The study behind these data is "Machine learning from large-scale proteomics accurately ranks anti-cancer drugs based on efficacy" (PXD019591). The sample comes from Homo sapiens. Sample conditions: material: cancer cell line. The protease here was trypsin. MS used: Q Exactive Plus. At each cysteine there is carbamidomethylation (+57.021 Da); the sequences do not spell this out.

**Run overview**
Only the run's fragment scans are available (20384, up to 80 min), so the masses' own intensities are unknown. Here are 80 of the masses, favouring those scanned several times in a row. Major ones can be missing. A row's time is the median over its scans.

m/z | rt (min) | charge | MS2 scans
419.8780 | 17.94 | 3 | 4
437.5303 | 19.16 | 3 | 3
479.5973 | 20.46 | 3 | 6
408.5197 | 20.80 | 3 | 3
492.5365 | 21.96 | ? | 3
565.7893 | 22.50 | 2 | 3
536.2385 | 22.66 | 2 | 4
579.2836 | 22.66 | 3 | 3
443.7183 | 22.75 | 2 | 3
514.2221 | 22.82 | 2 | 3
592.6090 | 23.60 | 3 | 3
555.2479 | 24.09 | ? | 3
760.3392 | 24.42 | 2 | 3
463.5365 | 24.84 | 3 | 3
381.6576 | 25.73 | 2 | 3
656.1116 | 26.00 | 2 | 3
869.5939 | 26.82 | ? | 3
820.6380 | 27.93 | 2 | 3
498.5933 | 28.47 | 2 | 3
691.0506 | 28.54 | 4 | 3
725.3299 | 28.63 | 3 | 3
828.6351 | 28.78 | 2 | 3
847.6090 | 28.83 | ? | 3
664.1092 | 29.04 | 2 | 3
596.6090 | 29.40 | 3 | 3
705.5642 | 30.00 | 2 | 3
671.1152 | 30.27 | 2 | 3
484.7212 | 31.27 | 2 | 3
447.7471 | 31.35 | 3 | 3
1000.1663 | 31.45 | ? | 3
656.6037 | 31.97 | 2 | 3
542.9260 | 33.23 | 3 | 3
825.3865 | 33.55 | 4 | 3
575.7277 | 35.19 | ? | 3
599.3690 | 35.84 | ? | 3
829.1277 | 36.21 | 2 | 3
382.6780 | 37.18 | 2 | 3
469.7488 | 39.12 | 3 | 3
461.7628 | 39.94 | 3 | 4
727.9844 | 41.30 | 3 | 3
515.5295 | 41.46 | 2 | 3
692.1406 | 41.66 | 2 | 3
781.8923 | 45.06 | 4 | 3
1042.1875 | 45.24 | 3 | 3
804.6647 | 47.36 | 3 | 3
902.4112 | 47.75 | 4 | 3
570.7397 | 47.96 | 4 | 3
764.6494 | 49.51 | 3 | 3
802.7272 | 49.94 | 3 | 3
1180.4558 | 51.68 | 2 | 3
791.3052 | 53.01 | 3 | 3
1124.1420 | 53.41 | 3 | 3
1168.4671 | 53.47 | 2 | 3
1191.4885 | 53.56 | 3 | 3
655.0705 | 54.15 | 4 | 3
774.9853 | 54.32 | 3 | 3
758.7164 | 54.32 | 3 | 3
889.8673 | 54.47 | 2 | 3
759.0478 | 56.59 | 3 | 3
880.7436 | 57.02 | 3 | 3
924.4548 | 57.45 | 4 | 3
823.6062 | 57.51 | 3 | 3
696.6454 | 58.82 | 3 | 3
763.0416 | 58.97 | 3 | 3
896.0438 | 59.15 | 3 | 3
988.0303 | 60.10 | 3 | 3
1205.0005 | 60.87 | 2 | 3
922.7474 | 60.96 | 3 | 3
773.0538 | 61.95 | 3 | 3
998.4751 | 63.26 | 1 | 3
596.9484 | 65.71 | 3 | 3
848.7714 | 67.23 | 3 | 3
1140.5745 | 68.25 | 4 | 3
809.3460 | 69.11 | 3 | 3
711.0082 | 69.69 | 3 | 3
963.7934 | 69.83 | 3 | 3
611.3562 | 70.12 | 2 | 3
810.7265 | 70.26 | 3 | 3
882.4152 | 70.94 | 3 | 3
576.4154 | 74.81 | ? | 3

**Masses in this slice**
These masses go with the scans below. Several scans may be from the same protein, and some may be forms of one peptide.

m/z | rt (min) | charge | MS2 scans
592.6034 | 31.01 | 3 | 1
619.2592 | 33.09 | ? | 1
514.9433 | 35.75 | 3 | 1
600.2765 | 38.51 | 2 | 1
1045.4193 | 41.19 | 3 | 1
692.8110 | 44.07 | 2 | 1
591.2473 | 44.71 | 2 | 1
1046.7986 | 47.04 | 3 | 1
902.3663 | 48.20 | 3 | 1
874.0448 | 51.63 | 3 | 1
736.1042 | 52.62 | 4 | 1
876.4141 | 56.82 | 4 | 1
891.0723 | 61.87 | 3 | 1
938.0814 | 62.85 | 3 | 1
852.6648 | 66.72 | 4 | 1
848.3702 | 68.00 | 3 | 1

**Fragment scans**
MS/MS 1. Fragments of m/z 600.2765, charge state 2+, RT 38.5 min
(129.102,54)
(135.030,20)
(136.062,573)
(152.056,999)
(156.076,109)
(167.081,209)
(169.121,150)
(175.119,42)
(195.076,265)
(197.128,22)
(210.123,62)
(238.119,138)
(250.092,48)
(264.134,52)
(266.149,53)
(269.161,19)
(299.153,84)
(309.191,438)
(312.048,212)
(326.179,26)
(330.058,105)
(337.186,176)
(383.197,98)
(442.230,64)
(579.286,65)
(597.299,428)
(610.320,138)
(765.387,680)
Peak assignments: [(156.076, "y1"), (269.161, "y2"), (326.179, "y3"), (597.299, "y6"), (299.153, "y6++"), (765.387, "y8"), (383.197, "y8++"), (579.286, "y6-H2O"), (238.119, "b3-H3PO4"), (337.186, "b4-H3PO4"), (266.149, "PAP internal"), (442.230, "PSSGL internal")]
Putative peptide: AS[Phospho]PVPAPSSGLH
Confidence: 99%
Source protein: NHS-like protein 3 (NHSL3, Q9P206)

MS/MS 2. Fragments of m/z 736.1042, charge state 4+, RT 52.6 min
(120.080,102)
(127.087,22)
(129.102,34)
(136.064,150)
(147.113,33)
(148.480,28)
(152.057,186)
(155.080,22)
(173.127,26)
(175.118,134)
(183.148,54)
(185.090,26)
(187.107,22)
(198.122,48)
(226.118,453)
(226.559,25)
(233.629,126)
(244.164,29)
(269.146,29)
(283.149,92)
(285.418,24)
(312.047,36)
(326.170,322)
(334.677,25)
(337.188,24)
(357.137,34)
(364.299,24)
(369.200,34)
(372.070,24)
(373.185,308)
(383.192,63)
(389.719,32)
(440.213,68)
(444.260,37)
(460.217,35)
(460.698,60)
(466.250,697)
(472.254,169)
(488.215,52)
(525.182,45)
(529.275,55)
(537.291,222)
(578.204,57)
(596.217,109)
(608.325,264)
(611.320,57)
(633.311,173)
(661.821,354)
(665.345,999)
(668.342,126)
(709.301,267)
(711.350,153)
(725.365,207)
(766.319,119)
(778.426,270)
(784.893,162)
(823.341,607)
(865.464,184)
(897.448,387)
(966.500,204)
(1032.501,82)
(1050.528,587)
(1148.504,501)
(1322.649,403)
Peak assignments: [(175.118, "y1"), (369.200, "y3"), (466.250, "y4"), (233.629, "y4++"), (537.291, "y5"), (269.146, "y5++"), (608.325, "y6"), (665.345, "y7"), (778.426, "y8"), (389.719, "y8++"), (865.464, "y9"), (966.500, "y10"), (633.311, "y13++"), (1322.649, "y14"), (661.821, "y14++"), (711.350, "y15++"), (784.893, "y16++"), (897.448, "y18++"), (525.182, "b5"), (596.217, "b6"), (709.301, "b7"), (766.319, "b8"), (823.341, "b9"), (460.698, "b10++"), (1148.504, "b12"), (283.149, "b3-H3PO4"), (578.204, "b6-H2O"), (611.320, "b7-H3PO4"), (668.342, "b8-H3PO4"), (334.677, "b8-H3PO4++"), (725.365, "b9-H3PO4"), (1050.528, "b12-H3PO4"), (127.087, "GP-CO internal"), (155.080, "GP internal"), (185.090, "PS internal"), (198.122, "PQ-CO internal"), (226.118, "PQ internal"), (326.170, "PLD internal"), (357.137, "GPSD internal"), (373.185, "PQF internal"), (383.192, "GPLD internal"), (472.254, "PQFV internal"), (488.215, "DPQF internal"), (529.275, "PQFVG internal"), (120.080, "imm(F)")]
Putative peptide: RGS[Phospho]GSALGGPLDPQFVGPSDTSLGAAPGHR
Confidence: 90%
Competing matches: RGSGS[Phospho]ALGGPLDPQFVGPSDTSLGAAPGHR (confidence 10%)
The site of the modification is ambiguous.
Source protein: FYVE, RhoGEF and PH domain-containing protein 1 (FGD1, P98174)

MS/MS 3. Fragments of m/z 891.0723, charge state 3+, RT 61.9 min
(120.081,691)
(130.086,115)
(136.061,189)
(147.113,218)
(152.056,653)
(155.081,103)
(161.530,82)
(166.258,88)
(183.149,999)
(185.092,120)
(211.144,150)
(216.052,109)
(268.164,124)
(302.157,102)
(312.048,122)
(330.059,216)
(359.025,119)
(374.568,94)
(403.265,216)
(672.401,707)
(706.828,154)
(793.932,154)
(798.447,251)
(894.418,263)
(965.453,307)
Peak assignments: [(147.113, "y1"), (403.265, "y4"), (672.401, "y7"), (211.144, "b2"), (268.164, "b3"), (894.418, "b9"), (965.453, "b10"), (130.086, "y1-NH3"), (798.447, "y9-H3PO4"), (183.149, "a2"), (155.081, "GP internal"), (120.081, "imm(F)")]
Putative peptide: PIGPDDAIDALSSDFTCGS[Phospho]PTAAGKK
Confidence: 85%
Competing matches: something unlisted (confidence 15%)
Source protein: Calpastatin (CAST, P20810)

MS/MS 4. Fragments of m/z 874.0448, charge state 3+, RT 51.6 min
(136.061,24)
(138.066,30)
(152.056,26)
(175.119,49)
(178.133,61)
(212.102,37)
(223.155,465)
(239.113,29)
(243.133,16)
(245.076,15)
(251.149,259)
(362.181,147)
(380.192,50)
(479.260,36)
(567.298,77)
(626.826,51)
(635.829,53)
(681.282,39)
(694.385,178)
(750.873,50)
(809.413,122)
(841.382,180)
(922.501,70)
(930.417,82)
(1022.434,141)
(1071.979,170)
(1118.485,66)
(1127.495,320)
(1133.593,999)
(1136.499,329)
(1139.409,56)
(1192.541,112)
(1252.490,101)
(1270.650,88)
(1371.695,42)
Peak assignments: [(175.119, "y1"), (694.385, "y6"), (809.413, "y7"), (922.501, "y8"), (1133.593, "y10"), (567.298, "y10++"), (1270.650, "y11"), (635.829, "y11++"), (1371.695, "y12"), (750.873, "y13++"), (930.417, "y16++"), (251.149, "b2"), (380.192, "b3"), (479.260, "b4"), (626.826, "y11-H2O++"), (1071.979, "y19-H3PO4++"), (1136.499, "y20-H3PO4++"), (362.181, "b3-H2O"), (1252.490, "b11-H3PO4"), (223.155, "a2"), (841.382, "p-H3PO4+++"), (212.102, "PN internal"), (239.113, "TH internal"), (243.133, "IE internal"), (245.076, "DE internal")]
Putative peptide: HIEVS[Phospho]DDEDETHPNIDTASLFR
Confidence: 99%
Source protein: Hsp90 co-chaperone Cdc37 (CDC37, Q16543)

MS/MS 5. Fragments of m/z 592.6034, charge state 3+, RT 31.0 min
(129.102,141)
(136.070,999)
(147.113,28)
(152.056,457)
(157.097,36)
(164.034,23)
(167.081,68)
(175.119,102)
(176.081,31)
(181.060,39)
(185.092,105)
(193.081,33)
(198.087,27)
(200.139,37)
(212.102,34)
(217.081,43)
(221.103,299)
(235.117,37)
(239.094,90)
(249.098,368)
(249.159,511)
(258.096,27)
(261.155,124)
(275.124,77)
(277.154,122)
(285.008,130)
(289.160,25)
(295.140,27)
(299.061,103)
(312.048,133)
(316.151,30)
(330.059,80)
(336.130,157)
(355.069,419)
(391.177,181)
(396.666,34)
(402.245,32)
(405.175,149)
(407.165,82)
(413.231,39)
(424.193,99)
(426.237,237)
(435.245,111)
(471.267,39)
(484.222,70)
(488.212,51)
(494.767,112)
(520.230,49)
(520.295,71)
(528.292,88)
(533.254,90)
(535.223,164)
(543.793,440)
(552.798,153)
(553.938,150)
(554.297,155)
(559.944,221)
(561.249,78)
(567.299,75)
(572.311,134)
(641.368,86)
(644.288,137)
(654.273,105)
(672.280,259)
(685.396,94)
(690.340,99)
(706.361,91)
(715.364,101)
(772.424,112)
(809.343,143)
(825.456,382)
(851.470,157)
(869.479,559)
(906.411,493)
Peak assignments: [(175.119, "y1"), (289.160, "y2"), (402.245, "y3"), (249.098, "b2"), (336.130, "b3"), (407.165, "b4"), (535.223, "b5"), (672.280, "b6"), (809.343, "b7"), (405.175, "b7++"), (471.267, "y4-H3PO4"), (572.311, "y5-H3PO4"), (685.396, "y6-H3PO4"), (772.424, "y7-H3PO4"), (869.479, "y8-H3PO4"), (435.245, "y8-H3PO4++"), (715.364, "y13-H3PO4++"), (654.273, "b6-H2O"), (396.666, "b7-NH3++"), (488.212, "b9-H2O++"), (221.103, "a2"), (644.288, "a6"), (559.944, "p-H3PO4+++"), (424.193, "HSAQ internal")]
Putative peptide: [Gln->pyro-Glu]-QHSAQHHPSITS[Phospho]LNR
Confidence: 80%
Competing matches: [Gln->pyro-Glu]-QHSAQHHPSIT[Phospho]SLNR (confidence 15%)
The site of the modification is ambiguous.
Source protein: Teneurin-3 (TENM3, Q9P273)

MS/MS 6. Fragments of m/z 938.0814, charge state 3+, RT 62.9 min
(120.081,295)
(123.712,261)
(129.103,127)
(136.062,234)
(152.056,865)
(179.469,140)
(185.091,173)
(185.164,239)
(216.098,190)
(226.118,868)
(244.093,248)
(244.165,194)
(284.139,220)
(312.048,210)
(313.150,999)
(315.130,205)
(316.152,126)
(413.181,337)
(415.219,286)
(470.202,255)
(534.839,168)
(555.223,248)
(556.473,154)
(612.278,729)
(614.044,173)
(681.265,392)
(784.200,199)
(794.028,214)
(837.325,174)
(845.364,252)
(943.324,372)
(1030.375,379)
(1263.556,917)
Peak assignments: [(244.165, "y2"), (555.223, "y5"), (943.324, "y9"), (1030.375, "y10"), (681.265, "y13++"), (837.325, "y16++"), (415.219, "b4"), (129.103, "y1-H2O"), (845.364, "y9-H3PO4"), (1263.556, "y13-H3PO4"), (185.164, "a2"), (313.150, "PQS internal"), (316.152, "SDL internal"), (413.181, "PWE internal"), (470.202, "PWEG internal"), (612.278, "PWEGAA internal"), (120.081, "imm(F)")]
Putative peptide: LVSDLPWEGAAPQSPSFSGSEDSGS[Phospho]PK
Confidence: 70%
Competing matches: LVSDLPWEGAAPQSPSFSGSEDS[Phospho]GSPK (confidence 15%)
The site of the modification is ambiguous.
Source protein: Beta-2-syntrophin (SNTB2, Q13425)

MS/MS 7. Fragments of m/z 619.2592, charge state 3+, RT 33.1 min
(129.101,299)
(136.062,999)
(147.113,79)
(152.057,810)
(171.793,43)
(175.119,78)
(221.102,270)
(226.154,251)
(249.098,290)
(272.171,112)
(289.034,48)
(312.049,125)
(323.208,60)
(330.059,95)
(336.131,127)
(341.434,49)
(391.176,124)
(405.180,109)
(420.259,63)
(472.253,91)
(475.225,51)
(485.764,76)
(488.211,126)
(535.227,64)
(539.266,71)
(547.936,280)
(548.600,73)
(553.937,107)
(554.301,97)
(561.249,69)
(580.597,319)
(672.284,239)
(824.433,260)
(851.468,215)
Peak assignments: [(175.119, "y1"), (249.098, "b2"), (336.131, "b3"), (535.227, "b5"), (672.284, "b6"), (405.180, "b7++"), (475.225, "y8-H3PO4++"), (488.211, "b9-H3PO4++"), (221.102, "a2")]
Putative peptide: [Gln->pyro-Glu]-QHSAQHHPS[Phospho]ITS[Phospho]LNR
Confidence: 60%
Competing matches: [Gln->pyro-Glu]-QHSAQHHPS[Phospho]IT[Phospho]SLNR (confidence 35%)
The site of the modification is ambiguous.
Source protein: Teneurin-3 (TENM3, Q9P273)

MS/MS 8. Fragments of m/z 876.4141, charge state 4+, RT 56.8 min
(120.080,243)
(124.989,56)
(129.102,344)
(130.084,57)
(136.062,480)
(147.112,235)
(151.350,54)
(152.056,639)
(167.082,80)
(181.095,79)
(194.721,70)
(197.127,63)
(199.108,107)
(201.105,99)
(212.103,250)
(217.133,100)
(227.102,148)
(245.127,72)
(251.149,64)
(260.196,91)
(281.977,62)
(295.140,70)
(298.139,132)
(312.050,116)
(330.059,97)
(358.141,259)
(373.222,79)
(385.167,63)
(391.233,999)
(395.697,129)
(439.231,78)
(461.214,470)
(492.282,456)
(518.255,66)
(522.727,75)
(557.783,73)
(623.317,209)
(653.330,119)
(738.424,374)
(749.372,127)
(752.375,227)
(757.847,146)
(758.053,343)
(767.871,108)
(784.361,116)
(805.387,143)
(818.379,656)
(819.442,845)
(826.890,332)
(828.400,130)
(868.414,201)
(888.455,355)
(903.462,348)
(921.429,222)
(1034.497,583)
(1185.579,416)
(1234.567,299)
Peak assignments: [(147.112, "y1"), (391.233, "y3"), (492.282, "y4"), (623.317, "y5"), (819.442, "y7"), (757.847, "y13++"), (358.141, "b3"), (784.361, "b7"), (921.429, "b8"), (461.214, "b8++"), (1034.497, "b9"), (129.102, "y1-H2O"), (130.084, "y1-NH3"), (373.222, "y3-H2O"), (888.455, "y8-H3PO4"), (752.375, "y14-H3PO4++"), (201.105, "a2"), (181.095, "TP-H2O internal"), (197.127, "PV internal"), (199.108, "TP internal"), (212.103, "PN internal"), (217.133, "PF-CO internal"), (227.102, "PE internal"), (245.127, "PF internal"), (251.149, "LH internal"), (298.139, "PEA internal"), (439.231, "PNLN internal"), (120.080, "imm(F)")]
Putative peptide: MPEANQLHLPNLNSQVDSPSSEKS[Phospho]PVMTPFK
Confidence: 85%
Competing matches: something unlisted (confidence 15%)
Source protein: a variant or close relative of LIM and calponin homology domains-containing protein 1 (LIMCH1, Q9UPQ0)

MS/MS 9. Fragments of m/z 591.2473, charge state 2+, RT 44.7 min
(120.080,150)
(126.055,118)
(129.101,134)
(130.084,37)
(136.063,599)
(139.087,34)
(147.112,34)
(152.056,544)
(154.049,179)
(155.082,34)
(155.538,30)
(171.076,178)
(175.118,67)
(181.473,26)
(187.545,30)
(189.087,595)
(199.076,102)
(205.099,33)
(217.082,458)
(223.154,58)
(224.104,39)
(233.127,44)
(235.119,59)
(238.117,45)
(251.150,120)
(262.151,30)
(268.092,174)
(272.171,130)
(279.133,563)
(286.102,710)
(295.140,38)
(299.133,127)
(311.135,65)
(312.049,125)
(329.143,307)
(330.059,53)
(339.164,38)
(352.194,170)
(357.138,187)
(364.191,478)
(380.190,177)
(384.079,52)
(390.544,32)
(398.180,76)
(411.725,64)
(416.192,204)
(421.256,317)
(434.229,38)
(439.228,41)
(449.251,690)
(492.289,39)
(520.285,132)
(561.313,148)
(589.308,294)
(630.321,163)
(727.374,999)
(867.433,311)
Peak assignments: [(279.133, "y2"), (416.192, "y3"), (630.321, "y5"), (727.374, "y6"), (364.191, "y6++"), (217.082, "b2"), (384.079, "b3"), (398.180, "y3-H2O"), (867.433, "y8-H3PO4"), (286.102, "b3-H3PO4"), (357.138, "b4-H3PO4"), (189.087, "a2"), (223.154, "LH-CO internal"), (235.119, "HP internal"), (251.150, "LH internal"), (352.194, "TLH internal"), (449.251, "PTLH internal")]
Putative peptide: SES[Phospho]APTLHPY
Confidence: 99%
Source protein: RelA-associated inhibitor (PPP1R13L, Q8WUF5)

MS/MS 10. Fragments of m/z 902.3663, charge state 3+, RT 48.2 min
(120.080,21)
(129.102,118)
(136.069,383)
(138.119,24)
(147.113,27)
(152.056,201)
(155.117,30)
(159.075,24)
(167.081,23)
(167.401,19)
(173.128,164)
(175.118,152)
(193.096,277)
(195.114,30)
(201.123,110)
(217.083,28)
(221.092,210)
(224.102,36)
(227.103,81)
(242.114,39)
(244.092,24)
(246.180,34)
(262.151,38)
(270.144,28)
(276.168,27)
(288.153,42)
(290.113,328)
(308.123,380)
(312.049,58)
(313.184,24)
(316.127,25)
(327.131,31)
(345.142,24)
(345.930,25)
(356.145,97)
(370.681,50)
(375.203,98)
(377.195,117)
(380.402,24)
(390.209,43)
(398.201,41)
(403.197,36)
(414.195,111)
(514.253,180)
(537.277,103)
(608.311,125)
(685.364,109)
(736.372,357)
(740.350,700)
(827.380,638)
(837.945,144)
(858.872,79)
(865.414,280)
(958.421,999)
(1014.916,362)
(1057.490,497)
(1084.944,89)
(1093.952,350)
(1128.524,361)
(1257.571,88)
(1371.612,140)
Peak assignments: [(175.118, "y1"), (377.195, "y3"), (514.253, "y4"), (740.350, "y6"), (370.681, "y6++"), (827.380, "y7"), (414.195, "y7++"), (958.421, "y8"), (1057.490, "y9"), (1128.524, "y10"), (1257.571, "y11"), (1371.612, "y12"), (858.872, "y15++"), (221.092, "b2"), (308.123, "b3"), (1014.916, "y19-H3PO4++"), (1093.952, "y21-H3PO4++"), (290.113, "b3-H2O"), (403.197, "b4-H2O"), (193.096, "a2"), (159.075, "SA internal"), (173.128, "SI-CO internal"), (201.123, "SI internal"), (217.083, "DT internal"), (227.103, "PE internal"), (244.092, "EN internal"), (270.144, "SIS-H2O internal"), (288.153, "SIS internal"), (327.131, "TEN-H2O internal"), (345.142, "TEN internal")]
Putative peptide: GYSISAGS[Phospho]DADTENEAVMSPEHAMR
Confidence: 90%
Competing matches: GYSIS[Phospho]AGSDADTENEAVMSPEHAMR (confidence 5%)
The site of the modification is ambiguous.
Source protein: Teneurin-3 (TENM3, Q9P273)

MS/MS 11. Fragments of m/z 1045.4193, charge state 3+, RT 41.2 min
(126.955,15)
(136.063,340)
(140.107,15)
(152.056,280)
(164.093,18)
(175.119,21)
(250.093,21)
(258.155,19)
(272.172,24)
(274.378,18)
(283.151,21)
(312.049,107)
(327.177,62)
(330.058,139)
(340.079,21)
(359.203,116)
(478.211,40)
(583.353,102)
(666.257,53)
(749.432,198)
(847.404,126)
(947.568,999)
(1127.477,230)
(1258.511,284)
Peak assignments: [(175.119, "y1"), (272.172, "y2"), (359.203, "y3"), (478.211, "y9++"), (1127.477, "y11"), (1258.511, "y12"), (258.155, "b2"), (666.257, "b12++"), (327.177, "b3-H3PO4"), (164.093, "b3-H3PO4++")]
Putative peptide: RTS[Phospho]PSDGAMANYESTEVMGDGESAHDSPR
Confidence: 75%
Competing matches: RTSPSDGAMANY[Phospho]ESTEVMGDGESAHDSPR (confidence 5%); something unlisted (confidence 20%)
The site of the modification is ambiguous.
Source protein: Isoform 2 of GTPase-activating protein and VPS9 domain-containing protein 1 (GAPVD1, Q14C86-2) (or a close relative), if the peptide is right

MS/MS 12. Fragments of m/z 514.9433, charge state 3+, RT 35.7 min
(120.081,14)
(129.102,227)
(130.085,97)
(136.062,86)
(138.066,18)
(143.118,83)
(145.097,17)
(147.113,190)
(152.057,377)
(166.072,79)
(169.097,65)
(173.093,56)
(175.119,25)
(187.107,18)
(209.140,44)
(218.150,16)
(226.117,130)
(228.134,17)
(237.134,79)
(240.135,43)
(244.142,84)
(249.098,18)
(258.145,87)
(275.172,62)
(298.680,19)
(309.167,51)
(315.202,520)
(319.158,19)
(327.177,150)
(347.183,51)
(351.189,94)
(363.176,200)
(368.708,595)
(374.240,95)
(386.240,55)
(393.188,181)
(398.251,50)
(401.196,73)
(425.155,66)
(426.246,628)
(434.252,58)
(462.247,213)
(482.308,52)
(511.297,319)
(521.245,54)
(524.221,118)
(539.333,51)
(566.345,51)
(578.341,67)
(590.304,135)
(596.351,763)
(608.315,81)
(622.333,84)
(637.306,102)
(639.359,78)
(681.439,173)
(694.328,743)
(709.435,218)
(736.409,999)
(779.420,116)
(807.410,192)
Peak assignments: [(147.113, "y1"), (275.172, "y2"), (374.240, "y3"), (511.297, "y4"), (639.359, "y5"), (736.409, "y6"), (368.708, "y6++"), (244.142, "b2"), (425.155, "b3"), (524.221, "b4"), (637.306, "b5"), (319.158, "b5++"), (694.328, "b6"), (807.410, "b7"), (129.102, "y1-H2O"), (130.085, "y1-NH3"), (258.145, "y2-NH3"), (622.333, "y5-NH3"), (327.177, "b3-H3PO4"), (426.246, "b4-H3PO4"), (539.333, "b5-H3PO4"), (596.351, "b6-H3PO4"), (298.680, "b6-H3PO4++"), (709.435, "b7-H3PO4"), (779.420, "a7"), (209.140, "HV-CO internal"), (226.117, "PQ internal"), (228.134, "VQ internal"), (237.134, "HV internal"), (363.176, "PQH internal"), (462.247, "PQHV internal"), (590.304, "PQHVQ internal")]
Putative peptide: RST[Phospho]VLGLPQHVQK
Confidence: 65%
Competing matches: RS[Phospho]TVLGLPQHVQK (confidence 30%)
The site of the modification is ambiguous.
Source protein: NHS-like protein 3 (NHSL3, Q9P206)

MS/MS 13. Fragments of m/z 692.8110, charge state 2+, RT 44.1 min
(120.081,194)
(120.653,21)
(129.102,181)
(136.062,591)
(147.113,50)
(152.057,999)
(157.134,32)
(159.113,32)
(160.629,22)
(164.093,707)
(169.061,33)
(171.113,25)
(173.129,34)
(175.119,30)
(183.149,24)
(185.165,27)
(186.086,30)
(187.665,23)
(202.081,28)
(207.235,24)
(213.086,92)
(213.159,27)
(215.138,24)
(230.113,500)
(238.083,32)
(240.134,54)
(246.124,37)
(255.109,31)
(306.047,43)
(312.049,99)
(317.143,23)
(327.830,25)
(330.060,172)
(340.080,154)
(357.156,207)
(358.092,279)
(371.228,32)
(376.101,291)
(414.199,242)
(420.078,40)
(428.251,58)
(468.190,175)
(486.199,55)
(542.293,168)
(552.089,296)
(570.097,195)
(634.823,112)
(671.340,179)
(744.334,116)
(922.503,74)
Peak assignments: [(230.113, "y2"), (317.143, "y3"), (414.199, "y4"), (542.293, "y5"), (671.340, "y6"), (186.086, "b2"), (213.086, "y2-NH3"), (169.061, "b2-NH3"), (255.109, "b3-H3PO4"), (371.228, "IEK internal"), (120.081, "imm(F)")]
Putative peptide: QGS[Phospho]FTIEKPSPN
Confidence: 55%
Competing matches: QGSFT[Phospho]IEKPSPN (confidence 45%)
The site of the modification is ambiguous.
Source protein: Centrosomal protein of 170 kDa (CEP170, Q5SW79)

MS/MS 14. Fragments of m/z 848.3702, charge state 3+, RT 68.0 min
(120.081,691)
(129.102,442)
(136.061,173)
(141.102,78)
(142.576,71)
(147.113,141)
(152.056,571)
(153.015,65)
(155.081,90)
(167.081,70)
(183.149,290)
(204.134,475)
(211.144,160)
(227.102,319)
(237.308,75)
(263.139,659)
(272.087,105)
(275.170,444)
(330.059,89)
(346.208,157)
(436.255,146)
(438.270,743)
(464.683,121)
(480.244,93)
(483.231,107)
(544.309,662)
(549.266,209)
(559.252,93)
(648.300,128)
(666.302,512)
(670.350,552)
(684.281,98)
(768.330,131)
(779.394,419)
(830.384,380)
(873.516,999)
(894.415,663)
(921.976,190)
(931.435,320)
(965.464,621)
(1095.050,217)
Against scan 3, the neutral mass is about 128.11 Da lighter. Shared peaks include scan 3's b2, b9, b10 and y1.
Peak assignments: [(147.113, "y1"), (204.134, "y2"), (275.170, "y3"), (346.208, "y4"), (544.309, "y6"), (768.330, "y8"), (464.683, "y9++"), (211.144, "b2"), (480.244, "b5"), (666.302, "b7"), (779.394, "b8"), (894.415, "b9"), (965.464, "b10"), (129.102, "y1-H2O"), (670.350, "y8-H3PO4"), (830.384, "y9-H3PO4"), (931.435, "y10-H3PO4"), (648.300, "b7-H2O"), (183.149, "a2"), (155.081, "GP internal"), (120.081, "imm(F)")]
Putative peptide: PIGPDDAIDALSSDFTCGS[Phospho]PTAAGK
Confidence: 99%
Source protein: Calpastatin (CAST, P20810)

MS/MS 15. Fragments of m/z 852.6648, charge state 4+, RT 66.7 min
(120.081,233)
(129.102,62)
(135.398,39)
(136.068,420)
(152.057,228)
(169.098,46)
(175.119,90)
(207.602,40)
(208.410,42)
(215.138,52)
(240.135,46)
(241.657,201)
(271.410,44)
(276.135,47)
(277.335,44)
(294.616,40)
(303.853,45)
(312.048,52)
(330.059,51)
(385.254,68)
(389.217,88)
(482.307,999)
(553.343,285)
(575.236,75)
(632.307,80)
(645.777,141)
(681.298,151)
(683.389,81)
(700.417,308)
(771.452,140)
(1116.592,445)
Peak assignments: [(175.119, "y1"), (385.254, "y3"), (482.307, "y4"), (241.657, "y4++"), (553.343, "y5"), (700.417, "y6"), (771.452, "y7"), (1116.592, "y12"), (575.236, "b5"), (645.777, "b12++"), (681.298, "b13++"), (683.389, "y6-NH3"), (632.307, "b13-H3PO4++"), (169.098, "PA internal"), (240.135, "APA internal"), (276.135, "AFG internal"), (120.081, "imm(F)")]
Putative peptide: GPS[Phospho]PRPPATAYDAPASAFGSSLLGSGGSAFAPPLR
Confidence: 85%
Competing matches: something unlisted (confidence 15%)
Source protein: RelA-associated inhibitor (PPP1R13L, Q8WUF5)

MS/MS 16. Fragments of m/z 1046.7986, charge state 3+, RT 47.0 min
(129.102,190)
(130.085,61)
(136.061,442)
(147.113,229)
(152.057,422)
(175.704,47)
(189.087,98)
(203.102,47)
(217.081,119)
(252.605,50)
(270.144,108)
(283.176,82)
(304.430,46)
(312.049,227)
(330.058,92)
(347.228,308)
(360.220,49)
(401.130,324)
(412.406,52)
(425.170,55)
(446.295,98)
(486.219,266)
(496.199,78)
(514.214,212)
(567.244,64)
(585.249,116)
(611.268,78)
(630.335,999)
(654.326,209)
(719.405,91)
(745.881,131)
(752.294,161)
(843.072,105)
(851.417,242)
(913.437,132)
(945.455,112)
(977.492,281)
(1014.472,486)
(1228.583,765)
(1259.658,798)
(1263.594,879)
Peak assignments: [(147.113, "y1"), (347.228, "y3"), (446.295, "y4"), (719.405, "y6"), (977.492, "y8"), (1259.658, "y11"), (630.335, "y11++"), (851.417, "y15++"), (945.455, "y17++"), (1228.583, "y23++"), (217.081, "b2"), (129.102, "y1-H2O"), (130.085, "y1-NH3"), (401.130, "b4-H3PO4"), (514.214, "b5-H3PO4"), (585.249, "b6-H3PO4"), (189.087, "a2"), (283.176, "PGK internal")]
Putative peptide: SEDS[Phospho]IAGSGVEHSTPDTEPGKEESWVSIK
Confidence: 80%
Competing matches: S[Phospho]EDSIAGSGVEHSTPDTEPGKEESWVSIK (confidence 5%)
The site of the modification is ambiguous.
Source protein: A-kinase anchor protein 12 (AKAP12, Q02952)

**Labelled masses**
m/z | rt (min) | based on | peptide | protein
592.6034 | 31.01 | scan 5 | [Gln->pyro-Glu]-QHSAQHHPSITS[Phospho]LNR (site uncertain) | TENM3
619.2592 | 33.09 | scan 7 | [Gln->pyro-Glu]-QHSAQHHPS[Phospho]ITS[Phospho]LNR (site uncertain) | TENM3
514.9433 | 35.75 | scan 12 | RST[Phospho]VLGLPQHVQK (site uncertain) | NHSL3
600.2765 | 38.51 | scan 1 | AS[Phospho]PVPAPSSGLH | NHSL3
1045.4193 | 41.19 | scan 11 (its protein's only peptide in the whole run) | RTS[Phospho]PSDGAMANYESTEVMGDGESAHDSPR (uncertain) | GAPVD1 (or a close relative), if the peptide is right (rests on one peptide)
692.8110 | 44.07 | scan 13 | QGS[Phospho]FTIEKPSPN (site uncertain) | CEP170
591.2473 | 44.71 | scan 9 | SES[Phospho]APTLHPY | PPP1R13L
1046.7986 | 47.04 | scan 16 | SEDS[Phospho]IAGSGVEHSTPDTEPGKEESWVSIK (site uncertain) | AKAP12
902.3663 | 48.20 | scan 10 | GYSISAGS[Phospho]DADTENEAVMSPEHAMR (site uncertain) | TENM3
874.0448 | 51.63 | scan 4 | HIEVS[Phospho]DDEDETHPNIDTASLFR | CDC37
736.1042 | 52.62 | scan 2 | RGS[Phospho]GSALGGPLDPQFVGPSDTSLGAAPGHR (site uncertain) | FGD1
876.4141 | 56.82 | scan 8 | MPEANQLHLPNLNSQVDSPSSEKS[Phospho]PVMTPFK | a variant or close relative of LIMCH1
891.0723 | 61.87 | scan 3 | PIGPDDAIDALSSDFTCGS[Phospho]PTAAGKK | CAST
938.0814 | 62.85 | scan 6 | LVSDLPWEGAAPQSPSFSGSEDSGS[Phospho]PK (site uncertain) | SNTB2
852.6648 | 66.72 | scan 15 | GPS[Phospho]PRPPATAYDAPASAFGSSLLGSGGSAFAPPLR | PPP1R13L
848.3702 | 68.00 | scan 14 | PIGPDDAIDALSSDFTCGS[Phospho]PTAAGK | CAST

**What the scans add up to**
- Scans 1 and 12: 2 peptides of NHS-like protein 3 (NHSL3, Q9P206). These scans cover residues 160-172 and 861-872 of its 1035 residues.
- Scans 3 and 14: 2 peptides of Calpastatin (CAST, P20810). These scans cover residues 225-250 of its 708 residues.
- Scans 5, 7 and 10: 2 peptides of Teneurin-3 (TENM3, Q9P273). These scans cover residues 109-133 and 191-205 of its 2699 residues.
- Scans 9 and 15: 2 peptides of RelA-associated inhibitor (PPP1R13L, Q8WUF5). These scans cover residues 100-109 and 201-235 of its 828 residues.